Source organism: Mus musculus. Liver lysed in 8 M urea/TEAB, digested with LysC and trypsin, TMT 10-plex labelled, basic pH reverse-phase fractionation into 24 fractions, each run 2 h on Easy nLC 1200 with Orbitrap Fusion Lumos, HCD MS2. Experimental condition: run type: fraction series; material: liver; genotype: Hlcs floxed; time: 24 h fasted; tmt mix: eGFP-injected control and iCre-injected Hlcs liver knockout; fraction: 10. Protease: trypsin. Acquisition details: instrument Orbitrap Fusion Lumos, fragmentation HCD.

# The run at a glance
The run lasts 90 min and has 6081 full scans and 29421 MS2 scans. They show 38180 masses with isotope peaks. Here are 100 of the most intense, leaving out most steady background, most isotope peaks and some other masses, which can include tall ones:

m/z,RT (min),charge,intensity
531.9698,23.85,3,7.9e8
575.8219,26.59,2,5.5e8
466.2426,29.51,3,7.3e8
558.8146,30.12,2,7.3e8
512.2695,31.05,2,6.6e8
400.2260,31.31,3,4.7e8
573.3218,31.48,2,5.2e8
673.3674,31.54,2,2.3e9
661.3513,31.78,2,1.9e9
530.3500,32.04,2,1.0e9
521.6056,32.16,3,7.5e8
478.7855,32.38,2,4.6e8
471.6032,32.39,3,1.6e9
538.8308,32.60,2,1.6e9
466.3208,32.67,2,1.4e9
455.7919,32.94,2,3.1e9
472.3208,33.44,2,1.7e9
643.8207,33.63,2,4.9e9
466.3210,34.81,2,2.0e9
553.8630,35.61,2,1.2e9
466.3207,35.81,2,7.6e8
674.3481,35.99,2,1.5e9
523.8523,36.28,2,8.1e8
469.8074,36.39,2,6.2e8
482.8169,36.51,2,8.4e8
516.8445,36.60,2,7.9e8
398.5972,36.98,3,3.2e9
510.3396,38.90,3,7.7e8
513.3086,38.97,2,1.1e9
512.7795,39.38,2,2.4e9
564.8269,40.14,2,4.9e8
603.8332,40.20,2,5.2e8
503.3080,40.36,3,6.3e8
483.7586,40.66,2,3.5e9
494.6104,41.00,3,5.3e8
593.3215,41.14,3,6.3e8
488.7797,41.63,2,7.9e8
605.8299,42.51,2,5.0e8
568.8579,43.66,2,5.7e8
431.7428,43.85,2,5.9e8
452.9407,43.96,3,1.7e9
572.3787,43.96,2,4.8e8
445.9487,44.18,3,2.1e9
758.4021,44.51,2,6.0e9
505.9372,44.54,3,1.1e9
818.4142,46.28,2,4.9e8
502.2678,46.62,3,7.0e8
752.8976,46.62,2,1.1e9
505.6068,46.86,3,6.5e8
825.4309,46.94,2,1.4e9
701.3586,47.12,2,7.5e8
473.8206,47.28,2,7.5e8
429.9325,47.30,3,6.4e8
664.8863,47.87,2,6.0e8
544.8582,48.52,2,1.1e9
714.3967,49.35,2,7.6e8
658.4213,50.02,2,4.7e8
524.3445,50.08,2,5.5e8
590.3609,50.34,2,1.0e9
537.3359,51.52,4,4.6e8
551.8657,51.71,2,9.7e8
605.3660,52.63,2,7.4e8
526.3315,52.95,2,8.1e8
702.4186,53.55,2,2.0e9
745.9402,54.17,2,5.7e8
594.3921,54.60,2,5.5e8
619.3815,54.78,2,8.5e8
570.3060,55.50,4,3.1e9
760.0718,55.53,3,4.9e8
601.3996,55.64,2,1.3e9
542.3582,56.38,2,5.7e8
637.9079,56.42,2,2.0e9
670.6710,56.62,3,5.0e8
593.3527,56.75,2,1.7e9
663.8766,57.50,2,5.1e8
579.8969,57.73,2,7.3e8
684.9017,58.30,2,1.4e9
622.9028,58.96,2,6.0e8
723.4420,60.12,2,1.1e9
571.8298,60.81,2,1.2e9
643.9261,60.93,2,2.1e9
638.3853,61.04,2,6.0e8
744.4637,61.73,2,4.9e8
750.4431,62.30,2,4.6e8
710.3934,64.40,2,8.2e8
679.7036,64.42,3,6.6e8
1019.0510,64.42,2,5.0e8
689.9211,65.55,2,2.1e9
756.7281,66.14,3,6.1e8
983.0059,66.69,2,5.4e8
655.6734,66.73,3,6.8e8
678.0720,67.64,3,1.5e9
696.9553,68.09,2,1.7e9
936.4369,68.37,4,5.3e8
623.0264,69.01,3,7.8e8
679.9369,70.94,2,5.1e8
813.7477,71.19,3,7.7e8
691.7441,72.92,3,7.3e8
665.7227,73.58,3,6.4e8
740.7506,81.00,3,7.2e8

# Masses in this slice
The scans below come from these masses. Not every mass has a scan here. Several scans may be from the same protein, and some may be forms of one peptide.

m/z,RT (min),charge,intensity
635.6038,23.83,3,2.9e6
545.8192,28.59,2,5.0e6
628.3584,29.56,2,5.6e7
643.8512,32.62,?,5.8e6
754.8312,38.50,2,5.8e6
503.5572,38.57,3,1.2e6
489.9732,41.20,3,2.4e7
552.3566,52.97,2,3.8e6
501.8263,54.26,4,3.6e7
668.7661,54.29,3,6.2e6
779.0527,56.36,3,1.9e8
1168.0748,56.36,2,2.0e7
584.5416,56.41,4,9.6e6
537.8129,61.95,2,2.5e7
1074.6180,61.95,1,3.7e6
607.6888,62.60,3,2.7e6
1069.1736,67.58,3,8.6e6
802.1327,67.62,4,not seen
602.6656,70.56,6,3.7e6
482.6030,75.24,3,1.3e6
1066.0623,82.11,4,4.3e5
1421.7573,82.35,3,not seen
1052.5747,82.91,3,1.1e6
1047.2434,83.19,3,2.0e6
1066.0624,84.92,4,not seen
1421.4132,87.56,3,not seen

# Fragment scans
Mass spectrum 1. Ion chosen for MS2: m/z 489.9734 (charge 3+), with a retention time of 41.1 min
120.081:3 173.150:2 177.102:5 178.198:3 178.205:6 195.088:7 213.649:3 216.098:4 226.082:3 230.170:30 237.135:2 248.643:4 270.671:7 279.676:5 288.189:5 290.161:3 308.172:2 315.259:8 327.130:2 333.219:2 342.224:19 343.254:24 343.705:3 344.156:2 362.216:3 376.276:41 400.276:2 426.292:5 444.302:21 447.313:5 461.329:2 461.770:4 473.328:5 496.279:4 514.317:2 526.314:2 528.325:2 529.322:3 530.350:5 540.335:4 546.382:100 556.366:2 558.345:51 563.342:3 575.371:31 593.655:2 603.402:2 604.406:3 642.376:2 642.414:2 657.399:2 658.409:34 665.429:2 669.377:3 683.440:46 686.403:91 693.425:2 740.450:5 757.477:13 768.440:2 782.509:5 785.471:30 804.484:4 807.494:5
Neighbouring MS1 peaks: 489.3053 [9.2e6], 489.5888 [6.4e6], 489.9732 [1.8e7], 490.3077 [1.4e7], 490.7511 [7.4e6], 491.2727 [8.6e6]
Rank 1: [TMT6plex]-ITNQVHGLK[TMT6plex]
Probability: 0.99
Source protein: 26S proteasome non-ATPase regulatory subunit 7 (Psmd7, P26516)
Marked peaks:
| m/z | ion |
|---|---|
| 195.088 | int(HG) |
| 216.098 | int(TN) |
| 230.170 | whole tag |
| 237.135 | int(VH) |
| 308.172 | int(HGL) |
| 315.259 | a1 |
| 342.224 | y4^2+ |
| 343.254 | b1 |
| 344.156 | int(TNQ) |
| 376.276 | y1 |
| 426.292 | b2-H2O |
| 444.302 | b2 |
| 461.770 | b6^2+ |
| 530.350 | a3 |
| 540.335 | b3-H2O |
| 546.382 | y3 |
| 558.345 | b3 |
| 658.409 | a4 |
| 665.429 | y4-H2O |
| 669.377 | b4-NH3 |
| 683.440 | y4 |
| 686.403 | b4 |
| 757.477 | a5 |
| 768.440 | b5-NH3 |
| 782.509 | y5 |
| 785.471 | b5 |

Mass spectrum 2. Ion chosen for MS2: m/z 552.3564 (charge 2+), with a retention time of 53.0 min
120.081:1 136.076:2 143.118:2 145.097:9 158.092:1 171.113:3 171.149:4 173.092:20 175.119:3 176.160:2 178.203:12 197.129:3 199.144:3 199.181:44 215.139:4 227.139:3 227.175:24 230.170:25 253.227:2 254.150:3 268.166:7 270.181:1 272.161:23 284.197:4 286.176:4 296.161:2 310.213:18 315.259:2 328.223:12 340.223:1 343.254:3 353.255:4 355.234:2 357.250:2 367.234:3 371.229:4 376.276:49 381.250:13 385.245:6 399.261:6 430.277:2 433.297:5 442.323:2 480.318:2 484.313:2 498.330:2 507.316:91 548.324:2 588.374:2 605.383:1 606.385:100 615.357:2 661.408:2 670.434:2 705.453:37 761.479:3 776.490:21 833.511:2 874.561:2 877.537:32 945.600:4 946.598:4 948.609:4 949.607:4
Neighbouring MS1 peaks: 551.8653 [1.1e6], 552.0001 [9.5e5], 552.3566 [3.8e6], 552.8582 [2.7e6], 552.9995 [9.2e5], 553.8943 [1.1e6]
Rank 1: LITAVVMK[TMT6plex]
Probability: 0.99
Source protein: Protein transport protein Sec31A (Sec31a, Q3UPL0)
Marked peaks:
| m/z | ion |
|---|---|
| 143.118 | int(AV-CO) |
| 145.097 | int(TA-CO) |
| 171.113 | int(AV) |
| 171.149 | int(VV-CO) |
| 173.092 | int(TA) |
| 197.129 | int(IT-H2O) |
| 199.144 | int(VV) |
| 199.181 | a2 |
| 215.139 | int(IT) |
| 227.175 | b2 |
| 230.170 | whole tag |
| 254.150 | int(TAV-H2O) |
| 268.166 | int(ITA-H2O) |
| 270.181 | int(AVV) |
| 272.161 | int(TAV) |
| 286.176 | int(ITA) |
| 310.213 | b3-H2O |
| 328.223 | b3 |
| 371.229 | int(TAVV) |
| 376.276 | y1 |
| 381.250 | b4-H2O |
| 385.245 | int(ITAV) |
| 399.261 | b4 |
| 480.318 | b5-H2O |
| 498.330 | b5 |
| 507.316 | y2 |
| 588.374 | y3-H2O |
| 606.385 | y3 |
| 705.453 | y4 |
| 776.490 | y5 |
| 877.537 | y6 |

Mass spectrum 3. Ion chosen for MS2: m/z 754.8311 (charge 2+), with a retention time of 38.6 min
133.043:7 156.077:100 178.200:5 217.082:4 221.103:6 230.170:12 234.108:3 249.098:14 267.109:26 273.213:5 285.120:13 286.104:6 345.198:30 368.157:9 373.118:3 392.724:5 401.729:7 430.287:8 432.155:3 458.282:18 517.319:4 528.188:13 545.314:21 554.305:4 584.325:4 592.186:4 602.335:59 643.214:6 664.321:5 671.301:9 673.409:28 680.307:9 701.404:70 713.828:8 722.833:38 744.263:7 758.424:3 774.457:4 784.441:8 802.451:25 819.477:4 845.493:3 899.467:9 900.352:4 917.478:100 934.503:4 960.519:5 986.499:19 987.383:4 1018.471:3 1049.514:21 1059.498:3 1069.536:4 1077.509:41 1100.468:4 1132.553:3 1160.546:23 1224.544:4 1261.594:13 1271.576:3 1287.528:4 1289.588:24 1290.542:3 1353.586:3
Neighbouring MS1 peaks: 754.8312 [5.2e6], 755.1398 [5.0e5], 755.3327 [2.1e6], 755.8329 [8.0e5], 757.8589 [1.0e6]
Rank 1: [TMT6plex]-DLSGVTDC[Carbamidomethyl]M[Oxidation]EH
Probability: 0.99
Source protein: Retinol dehydrogenase 16 (Rdh16, O54909)
Marked peaks:
| m/z | ion |
|---|---|
| 133.043 | imm(C(cam)) |
| 156.077 | y1 |
| 217.082 | int(TD) |
| 230.170 | whole tag |
| 267.109 | y2-H2O |
| 285.120 | y2 |
| 345.198 | b1 |
| 368.157 | y3-CH4SO |
| 430.287 | a2 |
| 432.155 | y3 |
| 458.282 | b2 |
| 517.319 | a3 |
| 528.188 | y4-CH4SO |
| 545.314 | b3 |
| 584.325 | b4-H2O |
| 592.186 | y4 |
| 602.335 | b4 |
| 643.214 | y5-CH4SO |
| 673.409 | a5 |
| 701.404 | b5 |
| 722.833 | precursor-CH4SO^2+ |
| 744.263 | y6-CH4SO |
| 774.457 | a6 |
| 784.441 | b6-H2O |
| 802.451 | b6 |
| 899.467 | b7-H2O |
| 900.352 | y8-CH4SO |
| 917.478 | b7 |
| 987.383 | y9-CH4SO |
| 1049.514 | a8 |
| 1059.498 | b8-H2O |
| 1077.509 | b8 |
| 1100.468 | y10-CH4SO |
| 1160.546 | b9-CH4SO |
| 1224.544 | b9 |
| 1289.588 | b10-CH4SO |
| 1353.586 | b10 |

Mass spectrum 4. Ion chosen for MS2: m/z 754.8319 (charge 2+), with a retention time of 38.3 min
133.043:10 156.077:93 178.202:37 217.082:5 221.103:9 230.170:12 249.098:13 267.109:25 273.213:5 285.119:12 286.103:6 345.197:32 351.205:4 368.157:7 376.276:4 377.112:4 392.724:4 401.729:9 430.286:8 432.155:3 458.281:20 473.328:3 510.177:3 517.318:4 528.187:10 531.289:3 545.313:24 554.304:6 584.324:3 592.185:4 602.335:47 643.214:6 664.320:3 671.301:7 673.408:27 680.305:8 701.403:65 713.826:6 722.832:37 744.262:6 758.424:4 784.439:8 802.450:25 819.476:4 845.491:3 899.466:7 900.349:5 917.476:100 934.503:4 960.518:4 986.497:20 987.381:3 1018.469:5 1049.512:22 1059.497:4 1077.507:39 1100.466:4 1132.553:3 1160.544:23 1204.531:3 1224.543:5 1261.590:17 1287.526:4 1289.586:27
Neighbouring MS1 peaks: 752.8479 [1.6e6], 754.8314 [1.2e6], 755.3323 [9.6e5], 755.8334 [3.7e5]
Same precursor as scan 3 and at about the same time. The peaks in common include scan 3's b6, b7, b8, b9, y1, y2, y3 and y4.
Rank 1: [TMT6plex]-DLSGVTDC[Carbamidomethyl]M[Oxidation]EH
Probability: 0.99
Source protein: Retinol dehydrogenase 16 (Rdh16, O54909)
Marked peaks:
| m/z | ion |
|---|---|
| 133.043 | imm(C(cam)) |
| 156.077 | y1 |
| 217.082 | int(TD) |
| 230.170 | whole tag |
| 267.109 | y2-H2O |
| 285.119 | y2 |
| 345.197 | b1 |
| 368.157 | y3-CH4SO |
| 377.112 | int(TDC[Carbamidomethyl]) |
| 430.286 | a2 |
| 432.155 | y3 |
| 458.281 | b2 |
| 517.318 | a3 |
| 528.187 | y4-CH4SO |
| 545.313 | b3 |
| 584.324 | b4-H2O |
| 592.185 | y4 |
| 602.335 | b4 |
| 643.214 | y5-CH4SO |
| 673.408 | a5 |
| 701.403 | b5 |
| 722.832 | precursor-CH4SO^2+ |
| 744.262 | y6-CH4SO |
| 784.439 | b6-H2O |
| 802.450 | b6 |
| 899.466 | b7-H2O |
| 900.349 | y8-CH4SO |
| 917.476 | b7 |
| 987.381 | y9-CH4SO |
| 1049.512 | a8 |
| 1059.497 | b8-H2O |
| 1077.507 | b8 |
| 1100.466 | y10-CH4SO |
| 1160.544 | b9-CH4SO |
| 1224.543 | b9 |
| 1289.586 | b10-CH4SO |

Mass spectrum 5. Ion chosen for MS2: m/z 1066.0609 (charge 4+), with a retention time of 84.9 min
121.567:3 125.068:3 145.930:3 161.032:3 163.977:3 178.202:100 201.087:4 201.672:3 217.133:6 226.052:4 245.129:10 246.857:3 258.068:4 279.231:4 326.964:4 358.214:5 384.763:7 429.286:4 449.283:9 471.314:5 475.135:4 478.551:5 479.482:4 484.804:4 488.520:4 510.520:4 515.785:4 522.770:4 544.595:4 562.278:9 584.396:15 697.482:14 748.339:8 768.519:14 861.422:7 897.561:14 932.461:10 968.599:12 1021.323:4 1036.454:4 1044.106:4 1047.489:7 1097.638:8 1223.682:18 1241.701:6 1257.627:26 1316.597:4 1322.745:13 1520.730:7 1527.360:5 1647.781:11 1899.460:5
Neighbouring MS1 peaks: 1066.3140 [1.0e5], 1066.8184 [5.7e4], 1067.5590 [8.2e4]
Rank 1: [TMT6plex]-QIILAEAEGSVPFLVSATSGTTVLGAFDPLDAIADVC[Carbamidomethyl]QR
Probability: 0.90
Source protein: Cysteine sulfinic acid decarboxylase (Csad, Q9DBE0)
Marked peaks:
| m/z | ion |
|---|---|
| 201.087 | int(AE) |
| 217.133 | int(PF-CO) |
| 245.129 | int(PF) |
| 358.214 | int(PFL) |
| 471.314 | b2 |
| 562.278 | y4 |
| 584.396 | b3 |
| 697.482 | b4 |
| 748.339 | y6 |
| 768.519 | b5 |
| 861.422 | y7 |
| 897.561 | b6 |
| 932.461 | y8 |
| 968.599 | b7 |
| 1047.489 | y9 |
| 1097.638 | b8 |
| 1223.682 | b10-H2O |
| 1241.701 | b10 |
| 1257.627 | y11 |
| 1322.745 | b11-H2O |
| 1647.781 | y15 |

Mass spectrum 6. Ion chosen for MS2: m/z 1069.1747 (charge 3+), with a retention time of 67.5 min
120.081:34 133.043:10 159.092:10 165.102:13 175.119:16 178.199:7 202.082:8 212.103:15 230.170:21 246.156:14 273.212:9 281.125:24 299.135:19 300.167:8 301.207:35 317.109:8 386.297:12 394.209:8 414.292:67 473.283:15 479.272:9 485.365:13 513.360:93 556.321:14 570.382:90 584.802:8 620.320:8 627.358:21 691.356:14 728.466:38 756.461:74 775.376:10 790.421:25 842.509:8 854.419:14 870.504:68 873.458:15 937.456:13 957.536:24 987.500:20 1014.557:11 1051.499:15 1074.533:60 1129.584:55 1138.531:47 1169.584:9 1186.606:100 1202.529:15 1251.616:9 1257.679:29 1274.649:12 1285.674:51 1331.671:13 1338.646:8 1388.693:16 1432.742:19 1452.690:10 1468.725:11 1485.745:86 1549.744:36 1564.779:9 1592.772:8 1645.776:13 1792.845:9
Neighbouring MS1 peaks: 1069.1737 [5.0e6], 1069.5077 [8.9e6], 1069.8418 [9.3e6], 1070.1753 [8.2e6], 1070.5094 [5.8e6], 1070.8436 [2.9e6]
Rank 1: [TMT6plex]-ALVGWNSGDGVFC[Carbamidomethyl]PGGSISNM[Oxidation]YAM[Oxidation]NLAR
Probability: 0.99
Source protein: Cysteine sulfinic acid decarboxylase (Csad, Q9DBE0)
Marked peaks:
| m/z | ion |
|---|---|
| 120.081 | imm(F) |
| 133.043 | imm(C(cam)) |
| 159.092 | imm(W) |
| 175.119 | y1 |
| 202.082 | int(NS) |
| 212.103 | int(PGG) |
| 230.170 | whole tag |
| 246.156 | y2 |
| 273.212 | a1 |
| 299.135 | int(PGGS) |
| 301.207 | b1 |
| 317.109 | int(SGDG) |
| 386.297 | a2 |
| 414.292 | b2 |
| 473.283 | y4 |
| 485.365 | a3 |
| 513.360 | b3 |
| 556.321 | y5-CH4SO |
| 570.382 | b4 |
| 620.320 | y5 |
| 627.358 | y6-CH4SO |
| 691.356 | y6 |
| 728.466 | a5 |
| 756.461 | b5 |
| 790.421 | y7-CH4SO |
| 842.509 | a6 |
| 854.419 | y7 |
| 870.504 | b6 |
| 937.456 | y8-CH4SO |
| 957.536 | b7 |
| 1014.557 | b8 |
| 1051.499 | y9-CH4SO |
| 1129.584 | b9 |
| 1138.531 | y10-CH4SO |
| 1169.584 | b10-NH3 |
| 1186.606 | b10 |
| 1202.529 | y10 |
| 1251.616 | y11-CH4SO |
| 1257.679 | a11 |
| 1285.674 | b11 |
| 1338.646 | y12-CH4SO |
| 1432.742 | b12 |
| 1452.690 | y14-CH4SO |
| 1549.744 | y15-CH4SO |
| 1564.779 | a13 |
| 1592.772 | b13 |

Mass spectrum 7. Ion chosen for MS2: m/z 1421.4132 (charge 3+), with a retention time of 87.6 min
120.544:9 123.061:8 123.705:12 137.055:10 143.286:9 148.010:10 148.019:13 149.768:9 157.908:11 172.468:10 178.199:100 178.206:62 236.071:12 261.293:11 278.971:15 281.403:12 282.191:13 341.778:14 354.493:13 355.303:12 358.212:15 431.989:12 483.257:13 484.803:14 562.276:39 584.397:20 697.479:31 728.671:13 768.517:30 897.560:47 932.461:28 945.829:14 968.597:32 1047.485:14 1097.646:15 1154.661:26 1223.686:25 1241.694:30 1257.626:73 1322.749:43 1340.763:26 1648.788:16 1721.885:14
Rank 1: [TMT6plex]-QIILAEAEGSVPFLVSATSGTTVLGAFDPLDAIADVC[Carbamidomethyl]QR as its M+1 isotope
Probability: 0.90
Source protein: Cysteine sulfinic acid decarboxylase (Csad, Q9DBE0)
Marked peaks:
| m/z | ion |
|---|---|
| 358.212 | int(PFL) |
| 562.276 | y4 |
| 584.397 | b3 |
| 697.479 | b4 |
| 768.517 | b5 |
| 897.560 | b6 |
| 932.461 | y8 |
| 968.597 | b7 |
| 1047.485 | y9 |
| 1097.646 | b8 |
| 1154.661 | b9 |
| 1223.686 | b10-H2O |
| 1241.694 | b10 |
| 1257.626 | y11 |
| 1322.749 | b11-H2O |
| 1340.763 | b11 |

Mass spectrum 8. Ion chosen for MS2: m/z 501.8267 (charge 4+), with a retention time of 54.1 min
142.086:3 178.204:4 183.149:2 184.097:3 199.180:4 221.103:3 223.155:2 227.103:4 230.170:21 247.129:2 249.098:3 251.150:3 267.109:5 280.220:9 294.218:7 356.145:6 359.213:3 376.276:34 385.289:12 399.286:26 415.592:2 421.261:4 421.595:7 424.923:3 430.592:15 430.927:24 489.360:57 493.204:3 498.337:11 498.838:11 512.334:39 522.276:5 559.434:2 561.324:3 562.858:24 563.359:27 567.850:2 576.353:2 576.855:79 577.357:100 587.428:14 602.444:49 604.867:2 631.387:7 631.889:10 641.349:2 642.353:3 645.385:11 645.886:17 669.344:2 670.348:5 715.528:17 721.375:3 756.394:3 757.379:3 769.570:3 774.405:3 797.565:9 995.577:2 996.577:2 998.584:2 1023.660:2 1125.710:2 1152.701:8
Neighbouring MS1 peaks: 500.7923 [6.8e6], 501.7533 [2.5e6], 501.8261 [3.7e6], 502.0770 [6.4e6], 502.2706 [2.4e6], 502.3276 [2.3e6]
Rank 1: [TMT6plex]-K[TMT6plex]PIPEEHLILK[TMT6plex]
Probability: 0.99
Source protein: Protein transport protein Sec31A (Sec31a, Q3UPL0)
Marked peaks:
| m/z | ion |
|---|---|
| 223.155 | int(HL-CO) |
| 227.103 | int(PE) |
| 230.170 | whole tag |
| 249.098 | int(EH-H2O) |
| 251.150 | int(HL) |
| 267.109 | int(EH) |
| 294.218 | b1^2+ |
| 356.145 | int(PEE) |
| 376.276 | y1 |
| 399.286 | b3^2+ |
| 430.592 | b7^3+ |
| 489.360 | y2 |
| 493.204 | int(PEEH) |
| 512.334 | b5^2+ |
| 559.434 | a1 |
| 567.850 | b6-H2O^2+ |
| 576.855 | b6^2+ |
| 577.357 | b6^2+ isotope |
| 587.428 | b1 |
| 602.444 | y3 |
| 645.385 | b7^2+ |
| 645.886 | b7^2+ isotope |
| 715.528 | y4 |
| 769.570 | a3 |
| 797.565 | b3 |
| 1023.660 | b5 |
| 1152.701 | b6 |

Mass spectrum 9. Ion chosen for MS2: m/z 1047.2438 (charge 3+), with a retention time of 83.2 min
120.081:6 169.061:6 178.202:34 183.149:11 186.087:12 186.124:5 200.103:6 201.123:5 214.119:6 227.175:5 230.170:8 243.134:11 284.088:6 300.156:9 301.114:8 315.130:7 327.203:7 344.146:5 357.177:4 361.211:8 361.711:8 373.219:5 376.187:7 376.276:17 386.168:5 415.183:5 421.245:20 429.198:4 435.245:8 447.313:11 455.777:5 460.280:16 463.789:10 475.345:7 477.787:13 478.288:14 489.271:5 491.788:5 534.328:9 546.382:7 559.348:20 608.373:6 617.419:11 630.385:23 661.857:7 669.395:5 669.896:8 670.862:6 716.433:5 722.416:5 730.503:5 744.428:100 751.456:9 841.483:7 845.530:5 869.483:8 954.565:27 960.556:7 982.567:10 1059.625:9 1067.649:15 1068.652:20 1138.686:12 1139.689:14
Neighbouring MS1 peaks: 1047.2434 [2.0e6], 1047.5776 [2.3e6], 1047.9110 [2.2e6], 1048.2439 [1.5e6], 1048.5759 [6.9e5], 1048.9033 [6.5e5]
Rank 1: [TMT6plex]-MVVANPILAQADIDFLLGELELLGQDL
Probability: 0.90
Source protein: Cysteine sulfinic acid decarboxylase (Csad, Q9DBE0)
Marked peaks:
| m/z | ion |
|---|---|
| 120.081 | imm(F) |
| 230.170 | whole tag |
| 300.156 | int(ADI) |
| 301.114 | int(GQD) |
| 315.130 | int(QAD) |
| 344.146 | int(DID) |
| 357.177 | y3-H2O |
| 361.211 | b1 |
| 376.187 | int(IDF) |
| 386.168 | int(AQAD) |
| 415.183 | y4-NH3 |
| 429.198 | int(GELE) |
| 460.280 | b2 |
| 489.271 | int(IDFL) |
| 559.348 | b3 |
| 630.385 | b4 |
| 716.433 | a5 |
| 744.428 | b5 |
| 841.483 | b6 |
| 954.565 | b7 |
| 1067.649 | b8 |
| 1138.686 | b9 |
| 1139.689 | b9 isotope |
Likely also present: [TMT6plex]-QIHNFISTSTFSQYTVVDDIAVAK[TMT6plex], charge 3, m/z 1048.23; its peaks: y1 376.276, y2 447.313, y3 546.382, b3 608.373, y4 617.419, b4 722.416, y5 730.503, y6 845.530, b5 869.483, y7 960.556, b6 982.567, y8 1059.625

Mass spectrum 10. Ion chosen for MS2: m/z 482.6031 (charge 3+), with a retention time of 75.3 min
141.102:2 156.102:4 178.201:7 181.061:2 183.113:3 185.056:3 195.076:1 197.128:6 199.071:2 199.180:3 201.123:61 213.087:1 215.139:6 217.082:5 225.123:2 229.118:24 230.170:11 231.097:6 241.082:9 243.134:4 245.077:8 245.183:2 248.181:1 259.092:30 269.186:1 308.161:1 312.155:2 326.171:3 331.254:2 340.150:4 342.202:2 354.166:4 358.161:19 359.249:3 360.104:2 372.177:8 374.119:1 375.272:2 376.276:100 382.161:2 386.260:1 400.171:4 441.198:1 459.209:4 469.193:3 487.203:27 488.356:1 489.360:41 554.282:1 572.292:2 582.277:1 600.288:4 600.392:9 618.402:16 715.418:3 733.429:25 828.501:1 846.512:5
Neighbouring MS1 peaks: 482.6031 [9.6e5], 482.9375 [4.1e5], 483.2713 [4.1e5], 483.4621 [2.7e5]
Rank 1: DIEEIIDELK[TMT6plex]
Probability: 0.99
Source protein: NADH dehydrogenase [ubiquinone] flavoprotein 2, mitochondrial (Ndufv2, Q9D6J6)
Marked peaks:
| m/z | ion |
|---|---|
| 201.123 | a2 |
| 215.139 | int(IE-CO) |
| 217.082 | int(DE-CO) |
| 225.123 | int(IE-H2O) |
| 229.118 | b2 |
| 230.170 | whole tag |
| 231.097 | int(EE-CO) |
| 241.082 | int(EE-H2O) |
| 243.134 | int(IE) |
| 245.077 | int(DE) |
| 245.183 | y2^2+ |
| 259.092 | int(EE) |
| 340.150 | b3-H2O |
| 342.202 | int(IID) |
| 354.166 | int(IEE-H2O) |
| 358.161 | b3 |
| 359.249 | y1-NH3 |
| 372.177 | int(IEE) |
| 376.276 | y1 |
| 459.209 | a4 |
| 469.193 | b4-H2O |
| 487.203 | b4 |
| 489.360 | y2 |
| 572.292 | a5 |
| 582.277 | b5-H2O |
| 600.288 | b5 |
| 600.392 | y3-H2O |
| 618.402 | y3 |
| 715.418 | y4-H2O |
| 733.429 | y4 |
| 828.501 | y5-H2O |
| 846.512 | y5 |

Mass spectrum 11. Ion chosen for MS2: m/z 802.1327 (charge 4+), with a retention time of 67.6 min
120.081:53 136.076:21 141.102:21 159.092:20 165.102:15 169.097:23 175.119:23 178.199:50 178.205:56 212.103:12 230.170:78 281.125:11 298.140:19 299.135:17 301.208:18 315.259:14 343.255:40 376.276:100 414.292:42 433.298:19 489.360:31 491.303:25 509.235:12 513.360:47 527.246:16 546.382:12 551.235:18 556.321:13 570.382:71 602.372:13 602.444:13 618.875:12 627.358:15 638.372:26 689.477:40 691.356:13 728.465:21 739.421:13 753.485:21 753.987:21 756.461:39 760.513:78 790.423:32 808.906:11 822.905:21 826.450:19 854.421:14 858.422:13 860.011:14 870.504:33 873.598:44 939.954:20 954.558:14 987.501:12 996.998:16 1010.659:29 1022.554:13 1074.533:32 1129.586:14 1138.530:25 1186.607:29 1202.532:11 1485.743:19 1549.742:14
Same neutral mass as scan 6, at another charge and at about the same time. Shared peaks include scan 6's b5, b6, b9, b10, y1, y6, y7 and y10.
Rank 1: [TMT6plex]-ALVGWNSGDGVFC[Carbamidomethyl]PGGSISNM[Oxidation]YAM[Oxidation]NLAR
Probability: 0.90
Source protein: Cysteine sulfinic acid decarboxylase (Csad, Q9DBE0)
Marked peaks:
| m/z | ion |
|---|---|
| 120.081 | imm(F) |
| 136.076 | imm(Y) |
| 159.092 | imm(W) |
| 175.119 | y1 |
| 212.103 | int(PGG) |
| 230.170 | whole tag |
| 299.135 | int(PGGS) |
| 301.208 | b1 |
| 414.292 | b2 |
| 513.360 | b3 |
| 556.321 | y5-CH4SO |
| 570.382 | b4 |
| 627.358 | y6-CH4SO |
| 691.356 | y6 |
| 728.465 | a5 |
| 756.461 | b5 |
| 790.423 | y7-CH4SO |
| 854.421 | y7 |
| 870.504 | b6 |
| 1129.586 | b9 |
| 1138.530 | y10-CH4SO |
| 1186.607 | b10 |
| 1202.532 | y10 |
| 1549.742 | y15-CH4SO |

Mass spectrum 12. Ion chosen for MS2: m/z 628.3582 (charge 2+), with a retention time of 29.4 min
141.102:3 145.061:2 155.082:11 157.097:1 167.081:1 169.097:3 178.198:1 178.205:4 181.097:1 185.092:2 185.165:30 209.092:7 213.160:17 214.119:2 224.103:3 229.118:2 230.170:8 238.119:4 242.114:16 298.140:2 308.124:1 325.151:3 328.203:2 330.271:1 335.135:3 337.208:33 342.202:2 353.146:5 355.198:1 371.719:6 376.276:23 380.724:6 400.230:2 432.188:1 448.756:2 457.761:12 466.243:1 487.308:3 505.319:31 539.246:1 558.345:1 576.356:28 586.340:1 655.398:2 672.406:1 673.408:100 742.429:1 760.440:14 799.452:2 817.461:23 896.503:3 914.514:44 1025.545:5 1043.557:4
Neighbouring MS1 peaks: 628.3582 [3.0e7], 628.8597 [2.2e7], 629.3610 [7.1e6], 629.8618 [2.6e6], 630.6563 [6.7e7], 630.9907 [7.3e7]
Rank 1: LVEPGSPAEK[TMT6plex]
Probability: 0.99
Source protein: Na(+)/H(+) exchange regulatory cofactor NHE-RF1 (Nherf1, P70441)
Marked peaks:
| m/z | ion |
|---|---|
| 141.102 | int(PA-CO) |
| 145.061 | int(GS) |
| 155.082 | int(PG) |
| 157.097 | int(SP-CO) |
| 167.081 | int(SP-H2O) |
| 169.097 | int(PA) |
| 185.092 | int(SP) |
| 185.165 | a2 |
| 213.160 | b2 |
| 224.103 | int(PGS-H2O) |
| 229.118 | int(VE) |
| 230.170 | whole tag |
| 242.114 | int(PGS) |
| 298.140 | int(PAE) |
| 342.202 | b3 |
| 371.719 | y5-H2O^2+ |
| 376.276 | y1 |
| 380.724 | y5^2+ |
| 400.230 | y6-H2O^2+ |
| 448.756 | y7-H2O^2+ |
| 457.761 | y7^2+ |
| 487.308 | y2-H2O |
| 505.319 | y2 |
| 539.246 | int(PGSPAE) |
| 558.345 | y3-H2O |
| 576.356 | y3 |
| 655.398 | y4-H2O |
| 673.408 | y4 |
| 742.429 | y5-H2O |
| 760.440 | y5 |
| 799.452 | y6-H2O |
| 817.461 | y6 |
| 896.503 | y7-H2O |
| 914.514 | y7 |
| 1025.545 | y8-H2O |
| 1043.557 | y8 |

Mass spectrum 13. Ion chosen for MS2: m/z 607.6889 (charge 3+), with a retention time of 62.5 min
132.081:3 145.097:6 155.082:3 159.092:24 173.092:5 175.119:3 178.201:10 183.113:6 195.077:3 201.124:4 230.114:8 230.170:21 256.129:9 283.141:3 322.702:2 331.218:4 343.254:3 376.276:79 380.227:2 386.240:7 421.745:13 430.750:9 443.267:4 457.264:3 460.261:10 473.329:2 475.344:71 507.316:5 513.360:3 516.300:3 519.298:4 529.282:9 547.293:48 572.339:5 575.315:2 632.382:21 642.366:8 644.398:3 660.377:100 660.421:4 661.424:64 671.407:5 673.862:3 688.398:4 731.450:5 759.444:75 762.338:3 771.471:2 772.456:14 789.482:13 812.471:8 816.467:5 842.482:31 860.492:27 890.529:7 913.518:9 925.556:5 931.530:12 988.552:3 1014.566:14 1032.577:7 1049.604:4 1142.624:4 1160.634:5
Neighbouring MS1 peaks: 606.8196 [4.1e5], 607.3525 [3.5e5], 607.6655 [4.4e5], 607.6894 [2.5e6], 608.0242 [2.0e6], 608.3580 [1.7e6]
Rank 1: [TMT6plex]-TESIVTATQWVK[TMT6plex]
Probability: 0.99
Source protein: Retinol dehydrogenase 16 (Rdh16, O54909)
Marked peaks:
| m/z | ion |
|---|---|
| 145.097 | int(TA-CO) |
| 155.082 | int(TA-H2O) |
| 159.092 | imm(W) |
| 173.092 | int(TA) |
| 183.113 | int(SI-H2O) |
| 201.124 | int(SI) |
| 230.114 | int(TQ) |
| 230.170 | whole tag |
| 322.702 | y3-NH3^2+ |
| 331.218 | b1 |
| 376.276 | y1 |
| 460.261 | b2 |
| 475.344 | y2 |
| 519.298 | a3 |
| 529.282 | b3-H2O |
| 547.293 | b3 |
| 572.339 | y8-H2O^2+ |
| 632.382 | a4 |
| 642.366 | b4-H2O |
| 644.398 | y3-NH3 |
| 660.377 | b4 |
| 661.424 | y3 |
| 731.450 | a5 |
| 759.444 | b5 |
| 771.471 | y4-H2O |
| 772.456 | y4-NH3 |
| 789.482 | y4 |
| 842.482 | b6-H2O |
| 860.492 | b6 |
| 890.529 | y5 |
| 913.518 | b7-H2O |
| 931.530 | b7 |
| 1014.566 | b8-H2O |
| 1032.577 | b8 |
| 1142.624 | b9-H2O |
| 1160.634 | b9 |

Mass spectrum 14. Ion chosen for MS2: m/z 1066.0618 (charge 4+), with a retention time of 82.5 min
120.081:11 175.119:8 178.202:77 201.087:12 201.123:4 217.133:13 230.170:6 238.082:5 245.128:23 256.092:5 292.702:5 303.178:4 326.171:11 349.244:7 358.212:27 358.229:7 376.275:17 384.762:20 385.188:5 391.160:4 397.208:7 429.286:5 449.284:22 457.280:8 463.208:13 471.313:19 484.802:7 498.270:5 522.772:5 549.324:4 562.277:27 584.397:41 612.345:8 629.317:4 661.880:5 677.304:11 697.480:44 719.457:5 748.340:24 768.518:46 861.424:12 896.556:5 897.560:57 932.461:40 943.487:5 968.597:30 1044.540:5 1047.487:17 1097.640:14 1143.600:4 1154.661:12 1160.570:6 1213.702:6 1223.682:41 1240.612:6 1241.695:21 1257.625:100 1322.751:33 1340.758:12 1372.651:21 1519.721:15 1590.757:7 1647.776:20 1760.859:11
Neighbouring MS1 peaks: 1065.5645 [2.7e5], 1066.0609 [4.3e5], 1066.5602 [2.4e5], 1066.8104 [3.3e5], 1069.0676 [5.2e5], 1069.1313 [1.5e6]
Same precursor as scan 5, but 2 min earlier. Recurring here: that scan's b10, y4, y6, y7, y8, y9, y11 and y15.
Rank 1: [TMT6plex]-QIILAEAEGSVPFLVSATSGTTVLGAFDPLDAIADVC[Carbamidomethyl]QR
Probability: 0.99
Source protein: Cysteine sulfinic acid decarboxylase (Csad, Q9DBE0)
Marked peaks:
| m/z | ion |
|---|---|
| 120.081 | imm(F) |
| 175.119 | y1 |
| 201.087 | int(AE) |
| 201.123 | int(TV) |
| 217.133 | int(PF-CO) |
| 230.170 | whole tag |
| 245.128 | int(PF) |
| 303.178 | y2 |
| 326.171 | int(DPL) |
| 358.212 | int(PFL) |
| 358.229 | b1 |
| 391.160 | int(GAFD) |
| 397.208 | int(PLDA) |
| 457.280 | int(VPFL) |
| 463.208 | y3 |
| 471.313 | b2 |
| 562.277 | y4 |
| 584.397 | b3 |
| 629.317 | y11^2+ |
| 677.304 | y5 |
| 697.480 | b4 |
| 748.340 | y6 |
| 768.518 | b5 |
| 861.424 | y7 |
| 897.560 | b6 |
| 932.461 | y8 |
| 968.597 | b7 |
| 1047.487 | y9 |
| 1097.640 | b8 |
| 1154.661 | b9 |
| 1160.570 | y10 |
| 1213.702 | a10 |
| 1223.682 | b10-H2O |
| 1241.695 | b10 |
| 1257.625 | y11 |
| 1322.751 | b11-H2O |
| 1340.758 | b11 |
| 1372.651 | y12 |
| 1519.721 | y13 |
| 1590.757 | y14 |
| 1647.776 | y15 |
| 1760.859 | y16 |

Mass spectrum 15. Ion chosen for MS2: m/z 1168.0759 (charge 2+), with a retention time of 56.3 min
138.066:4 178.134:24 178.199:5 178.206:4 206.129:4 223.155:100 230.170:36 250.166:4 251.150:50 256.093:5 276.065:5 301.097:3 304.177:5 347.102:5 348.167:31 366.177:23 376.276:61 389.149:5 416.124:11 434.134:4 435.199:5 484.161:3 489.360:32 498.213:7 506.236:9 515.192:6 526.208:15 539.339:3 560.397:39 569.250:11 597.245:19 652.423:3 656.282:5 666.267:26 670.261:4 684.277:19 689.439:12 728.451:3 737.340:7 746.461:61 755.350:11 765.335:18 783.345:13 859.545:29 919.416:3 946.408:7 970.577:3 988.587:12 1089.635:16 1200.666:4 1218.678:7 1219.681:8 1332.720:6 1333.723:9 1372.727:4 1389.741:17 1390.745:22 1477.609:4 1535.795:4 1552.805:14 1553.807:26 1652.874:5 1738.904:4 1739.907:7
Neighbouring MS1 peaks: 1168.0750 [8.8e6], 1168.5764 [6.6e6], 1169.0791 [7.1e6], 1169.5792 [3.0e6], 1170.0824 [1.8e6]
Rank 1: HIDC[Carbamidomethyl]ASVYGNETEIGEALK[TMT6plex]
Probability: 0.99
Source protein: Aldo-keto reductase family 1 member A1 (Akr1a1, Q9JII6)
Marked peaks:
| m/z | ion |
|---|---|
| 223.155 | a2 |
| 230.170 | whole tag |
| 251.150 | b2 |
| 276.065 | int(DC[Carbamidomethyl]) |
| 347.102 | int(DC[Carbamidomethyl]A) |
| 348.167 | b3-H2O |
| 366.177 | b3 |
| 376.276 | y1 |
| 389.149 | int(IDC[Carbamidomethyl]) |
| 434.134 | int(DC[Carbamidomethyl]AS) |
| 489.360 | y2 |
| 498.213 | a4 |
| 526.208 | b4 |
| 560.397 | y3 |
| 569.250 | a5 |
| 597.245 | b5 |
| 656.282 | a6 |
| 666.267 | b6-H2O |
| 684.277 | b6 |
| 689.439 | y4 |
| 728.451 | y5-H2O |
| 746.461 | y5 |
| 755.350 | a7 |
| 765.335 | b7-H2O |
| 783.345 | b7 |
| 859.545 | y6 |
| 946.408 | b8 |
| 970.577 | y7-H2O |
| 988.587 | y7 |
| 1089.635 | y8 |
| 1200.666 | y9-H2O |
| 1218.678 | y9 |
| 1219.681 | y9 isotope |
| 1332.720 | y10 |
| 1333.723 | y10 isotope |
| 1372.727 | y11-NH3 |
| 1389.741 | y11 |
| 1390.745 | y11 isotope |
| 1552.805 | y12 |
| 1553.807 | y12 isotope |
| 1738.904 | y14 |
| 1739.907 | y14 isotope |

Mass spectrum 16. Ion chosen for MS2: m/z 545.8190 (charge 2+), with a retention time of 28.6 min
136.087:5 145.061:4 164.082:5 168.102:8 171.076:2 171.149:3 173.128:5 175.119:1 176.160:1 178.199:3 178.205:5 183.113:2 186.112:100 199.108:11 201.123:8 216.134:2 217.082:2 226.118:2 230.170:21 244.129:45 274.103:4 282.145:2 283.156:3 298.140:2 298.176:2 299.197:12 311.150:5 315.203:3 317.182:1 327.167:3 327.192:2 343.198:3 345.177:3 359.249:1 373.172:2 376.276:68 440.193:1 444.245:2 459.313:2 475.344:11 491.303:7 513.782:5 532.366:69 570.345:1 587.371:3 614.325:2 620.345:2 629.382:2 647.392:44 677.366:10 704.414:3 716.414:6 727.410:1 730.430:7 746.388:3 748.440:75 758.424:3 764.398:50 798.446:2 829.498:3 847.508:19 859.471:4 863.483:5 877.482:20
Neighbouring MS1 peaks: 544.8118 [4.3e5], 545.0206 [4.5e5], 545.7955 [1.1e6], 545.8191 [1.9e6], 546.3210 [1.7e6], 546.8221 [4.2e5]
Rank 1: SGVVTDGVK[TMT6plex]
Probability: 0.99
Source protein: Electron transfer flavoprotein subunit beta (Etfb, Q9DCW4)
Marked peaks:
| m/z | ion |
|---|---|
| 145.061 | b2 |
| 173.128 | int(VT-CO) |
| 183.113 | int(VT-H2O) |
| 201.123 | int(VT) |
| 216.134 | a3 |
| 217.082 | int(TD) |
| 226.118 | b3-H2O |
| 230.170 | whole tag |
| 244.129 | b3 |
| 274.103 | int(TDG) |
| 315.203 | a4 |
| 343.198 | b4 |
| 359.249 | y1-NH3 |
| 373.172 | int(VTDG) |
| 376.276 | y1 |
| 444.245 | b5 |
| 475.344 | y2 |
| 532.366 | y3 |
| 629.382 | y4-H2O |
| 647.392 | y4 |
| 730.430 | y5-H2O |
| 748.440 | y5 |
| 829.498 | y6-H2O |
| 847.508 | y6 |

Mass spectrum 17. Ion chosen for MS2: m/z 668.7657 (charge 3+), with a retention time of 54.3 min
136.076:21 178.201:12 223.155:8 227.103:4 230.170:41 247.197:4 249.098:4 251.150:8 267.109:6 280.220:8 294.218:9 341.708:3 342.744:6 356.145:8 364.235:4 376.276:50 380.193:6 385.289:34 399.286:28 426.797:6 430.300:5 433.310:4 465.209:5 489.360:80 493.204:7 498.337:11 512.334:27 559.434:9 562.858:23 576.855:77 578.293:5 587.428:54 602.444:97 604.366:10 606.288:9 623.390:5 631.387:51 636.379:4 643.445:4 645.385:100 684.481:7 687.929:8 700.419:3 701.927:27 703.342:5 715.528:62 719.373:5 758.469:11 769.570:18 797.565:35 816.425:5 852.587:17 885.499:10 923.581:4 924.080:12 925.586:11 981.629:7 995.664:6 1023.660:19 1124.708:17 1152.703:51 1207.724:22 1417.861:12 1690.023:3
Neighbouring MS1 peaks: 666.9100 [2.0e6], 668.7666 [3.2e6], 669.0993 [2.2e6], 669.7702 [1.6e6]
The same neutral mass as scan 8, at another charge and at about the same time. The peaks in common include scan 8's b5^2+, b6, b6^2+, b7^2+, y1, y2, y3 and y4.
Rank 1: [TMT6plex]-K[TMT6plex]PIPEEHLILK[TMT6plex]
Probability: 0.99
Source protein: Protein transport protein Sec31A (Sec31a, Q3UPL0)
Marked peaks:
| m/z | ion |
|---|---|
| 223.155 | int(HL-CO) |
| 227.103 | int(PE) |
| 230.170 | whole tag |
| 249.098 | int(EH-H2O) |
| 251.150 | int(HL) |
| 267.109 | int(EH) |
| 294.218 | b1^2+ |
| 342.744 | b2^2+ |
| 356.145 | int(PEE) |
| 364.235 | int(HLI) |
| 376.276 | y1 |
| 380.193 | int(EHL) |
| 399.286 | b3^2+ |
| 426.797 | y5^2+ |
| 489.360 | y2 |
| 493.204 | int(PEEH) |
| 512.334 | b5^2+ |
| 559.434 | a1 |
| 576.855 | b6^2+ |
| 587.428 | b1 |
| 602.444 | y3 |
| 604.366 | y8^2+ |
| 606.288 | int(PEEHL) |
| 636.379 | b7-H2O^2+ |
| 645.385 | b7^2+ |
| 684.481 | b2 |
| 701.927 | b8^2+ |
| 703.342 | int(PIPEEH) |
| 715.528 | y4 |
| 719.373 | int(PEEHLI) |
| 758.469 | b9^2+ |
| 769.570 | a3 |
| 797.565 | b3 |
| 852.587 | y5 |
| 981.629 | y6 |
| 995.664 | a5 |
| 1023.660 | b5 |
| 1124.708 | a6 |
| 1152.703 | b6 |
| 1207.724 | y8 |
| 1417.861 | y10 |

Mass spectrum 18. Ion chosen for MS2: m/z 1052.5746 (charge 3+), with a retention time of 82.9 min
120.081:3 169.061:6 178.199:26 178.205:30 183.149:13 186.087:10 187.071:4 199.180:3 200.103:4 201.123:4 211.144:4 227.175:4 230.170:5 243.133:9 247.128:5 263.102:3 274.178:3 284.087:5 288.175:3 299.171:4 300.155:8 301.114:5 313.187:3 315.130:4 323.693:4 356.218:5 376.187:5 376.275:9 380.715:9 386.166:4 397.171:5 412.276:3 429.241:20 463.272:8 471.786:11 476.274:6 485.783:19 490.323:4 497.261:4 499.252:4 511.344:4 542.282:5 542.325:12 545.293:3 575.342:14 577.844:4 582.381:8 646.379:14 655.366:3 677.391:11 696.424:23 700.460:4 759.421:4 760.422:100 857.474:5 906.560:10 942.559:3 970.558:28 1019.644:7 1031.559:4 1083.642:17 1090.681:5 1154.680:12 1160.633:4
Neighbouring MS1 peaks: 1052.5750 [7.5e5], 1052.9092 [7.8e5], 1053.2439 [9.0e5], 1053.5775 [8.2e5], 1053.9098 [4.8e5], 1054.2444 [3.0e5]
Against scan 9, the neutral mass is about 15.99 Da heavier. Moved by the same mass: that scan's b2 to 476.274, b3 to 575.342, b4 to 646.379, b5 to 760.422, b6 to 857.474.
Rank 1: [TMT6plex]-M[Oxidation]VVANPILAQADIDFLLGELELLGQDL
Probability: 0.90
Source protein: Cysteine sulfinic acid decarboxylase (Csad, Q9DBE0)
Marked peaks:
| m/z | ion |
|---|---|
| 120.081 | imm(F) |
| 230.170 | whole tag |
| 247.128 | y2 |
| 299.171 | int(LGQ) |
| 300.155 | int(ADI) |
| 301.114 | int(GQD) |
| 313.187 | int(LAQ) |
| 315.130 | int(QAD) |
| 356.218 | int(LEL) |
| 376.187 | int(IDF) |
| 386.166 | int(AQAD) |
| 412.276 | b2-CH4SO |
| 476.274 | b2 |
| 511.344 | b3-CH4SO |
| 545.293 | y5 |
| 575.342 | b3 |
| 582.381 | b4-CH4SO |
| 646.379 | b4 |
| 696.424 | b5-CH4SO |
| 760.422 | b5 |
| 857.474 | b6 |
| 906.560 | b7-CH4SO |
| 942.559 | a7 |
| 970.558 | b7 |
| 1019.644 | b8-CH4SO |
| 1083.642 | b8 |
| 1090.681 | b9-CH4SO |
| 1154.680 | b9 |

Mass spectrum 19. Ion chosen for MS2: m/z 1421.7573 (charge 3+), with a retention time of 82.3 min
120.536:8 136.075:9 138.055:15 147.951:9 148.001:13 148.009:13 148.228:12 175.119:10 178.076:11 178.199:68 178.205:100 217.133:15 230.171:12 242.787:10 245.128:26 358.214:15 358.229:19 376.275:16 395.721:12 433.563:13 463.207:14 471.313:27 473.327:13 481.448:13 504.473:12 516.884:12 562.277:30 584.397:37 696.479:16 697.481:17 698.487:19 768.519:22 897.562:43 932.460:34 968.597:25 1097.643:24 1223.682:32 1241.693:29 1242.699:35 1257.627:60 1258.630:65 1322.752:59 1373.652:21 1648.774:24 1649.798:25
Rank 1: [TMT6plex]-QIILAEAEGSVPFLVSATSGTTVLGAFDPLDAIADVC[Carbamidomethyl]QR as its M+2 isotope
Probability: 0.90
Source protein: Cysteine sulfinic acid decarboxylase (Csad, Q9DBE0)
Marked peaks:
| m/z | ion |
|---|---|
| 175.119 | y1 |
| 217.133 | int(PF-CO) |
| 230.171 | whole tag |
| 245.128 | int(PF) |
| 358.214 | int(PFL) |
| 358.229 | b1 |
| 463.207 | y3 |
| 471.313 | b2 |
| 562.277 | y4 |
| 584.397 | b3 |
| 697.481 | b4 |
| 698.487 | b4 isotope |
| 768.519 | b5 |
| 897.562 | b6 |
| 932.460 | y8 |
| 968.597 | b7 |
| 1097.643 | b8 |
| 1223.682 | b10-H2O |
| 1241.693 | b10 |
| 1242.699 | b10 isotope |
| 1257.627 | y11 |
| 1258.630 | y11 isotope |
| 1322.752 | b11-H2O |

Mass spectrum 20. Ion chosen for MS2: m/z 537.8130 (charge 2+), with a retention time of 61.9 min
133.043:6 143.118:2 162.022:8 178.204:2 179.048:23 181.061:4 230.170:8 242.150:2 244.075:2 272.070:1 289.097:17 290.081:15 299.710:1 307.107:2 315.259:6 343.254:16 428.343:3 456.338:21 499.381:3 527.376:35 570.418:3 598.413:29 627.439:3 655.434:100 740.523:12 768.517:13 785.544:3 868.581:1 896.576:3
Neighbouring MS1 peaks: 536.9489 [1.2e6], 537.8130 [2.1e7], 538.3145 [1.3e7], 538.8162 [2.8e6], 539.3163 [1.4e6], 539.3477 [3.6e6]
Rank 1: [TMT6plex]-LLAAGLQC[Carbamidomethyl]
Probability: 0.99
Source protein: Cysteine sulfinic acid decarboxylase (Csad, Q9DBE0)
Marked peaks:
| m/z | ion |
|---|---|
| 133.043 | imm(C(cam)) |
| 179.048 | y1 |
| 230.170 | whole tag |
| 242.150 | int(LQ) |
| 289.097 | y2-H2O |
| 290.081 | y2-NH3 |
| 307.107 | y2 |
| 315.259 | a1 |
| 343.254 | b1 |
| 428.343 | a2 |
| 456.338 | b2 |
| 499.381 | a3 |
| 527.376 | b3 |
| 570.418 | a4 |
| 598.413 | b4 |
| 627.439 | a5 |
| 655.434 | b5 |
| 740.523 | a6 |
| 768.517 | b6 |
| 868.581 | a7 |
| 896.576 | b7 |

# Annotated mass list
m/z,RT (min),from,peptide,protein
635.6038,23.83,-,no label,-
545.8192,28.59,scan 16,SGVVTDGVK[TMT6plex],Etfb
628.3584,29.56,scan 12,LVEPGSPAEK[TMT6plex],Nherf1
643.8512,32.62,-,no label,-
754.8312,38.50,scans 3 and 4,[TMT6plex]-DLSGVTDC[Carbamidomethyl]M[Oxidation]EH,Rdh16
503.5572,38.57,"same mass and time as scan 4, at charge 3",[TMT6plex]-DLSGVTDC[Carbamidomethyl]M[Oxidation]EH,Rdh16
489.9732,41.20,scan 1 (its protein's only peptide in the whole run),[TMT6plex]-ITNQVHGLK[TMT6plex],Psmd7 (rests on one peptide)
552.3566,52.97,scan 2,LITAVVMK[TMT6plex],Sec31a
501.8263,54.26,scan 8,[TMT6plex]-K[TMT6plex]PIPEEHLILK[TMT6plex],Sec31a
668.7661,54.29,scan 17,[TMT6plex]-K[TMT6plex]PIPEEHLILK[TMT6plex],Sec31a
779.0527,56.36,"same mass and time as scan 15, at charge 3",HIDC[Carbamidomethyl]ASVYGNETEIGEALK[TMT6plex],Akr1a1
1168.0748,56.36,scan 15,HIDC[Carbamidomethyl]ASVYGNETEIGEALK[TMT6plex],Akr1a1
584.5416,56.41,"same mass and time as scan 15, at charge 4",HIDC[Carbamidomethyl]ASVYGNETEIGEALK[TMT6plex],Akr1a1
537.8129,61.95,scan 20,[TMT6plex]-LLAAGLQC[Carbamidomethyl],Csad
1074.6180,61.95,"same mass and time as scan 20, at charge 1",[TMT6plex]-LLAAGLQC[Carbamidomethyl],Csad
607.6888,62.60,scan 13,[TMT6plex]-TESIVTATQWVK[TMT6plex],Rdh16
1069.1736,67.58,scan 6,[TMT6plex]-ALVGWNSGDGVFC[Carbamidomethyl]PGGSISNM[Oxidation]YAM[Oxidation]NLAR,Csad
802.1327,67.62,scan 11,[TMT6plex]-ALVGWNSGDGVFC[Carbamidomethyl]PGGSISNM[Oxidation]YAM[Oxidation]NLAR,Csad
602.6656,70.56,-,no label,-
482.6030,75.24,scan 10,DIEEIIDELK[TMT6plex],Ndufv2
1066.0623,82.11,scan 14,[TMT6plex]-QIILAEAEGSVPFLVSATSGTTVLGAFDPLDAIADVC[Carbamidomethyl]QR,Csad
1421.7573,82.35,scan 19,[TMT6plex]-QIILAEAEGSVPFLVSATSGTTVLGAFDPLDAIADVC[Carbamidomethyl]QR as its M+2 isotope,Csad
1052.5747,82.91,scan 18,[TMT6plex]-M[Oxidation]VVANPILAQADIDFLLGELELLGQDL,Csad
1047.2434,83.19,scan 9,[TMT6plex]-MVVANPILAQADIDFLLGELELLGQDL,Csad
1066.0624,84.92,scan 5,[TMT6plex]-QIILAEAEGSVPFLVSATSGTTVLGAFDPLDAIADVC[Carbamidomethyl]QR,Csad
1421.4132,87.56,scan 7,[TMT6plex]-QIILAEAEGSVPFLVSATSGTTVLGAFDPLDAIADVC[Carbamidomethyl]QR as its M+1 isotope,Csad

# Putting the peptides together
- Scans 2, 8 and 17: 2 peptides of Protein transport protein Sec31A (Sec31a, Q3UPL0). These scans cover residues 627-634 and 1120-1130 of its 1230 residues.
- Scans 3, 4 and 13: 2 peptides of Retinol dehydrogenase 16 (Rdh16, O54909). These scans cover residues 87-98 and 260-270 of its 317 residues.
- Scans 5, 6, 7, 9, 11, 14, 18, 19 and 20: 4 peptides of Cysteine sulfinic acid decarboxylase (Csad, Q9DBE0). These scans cover residues 137-164, 227-265, 306-313 and 467-493 of its 493 residues.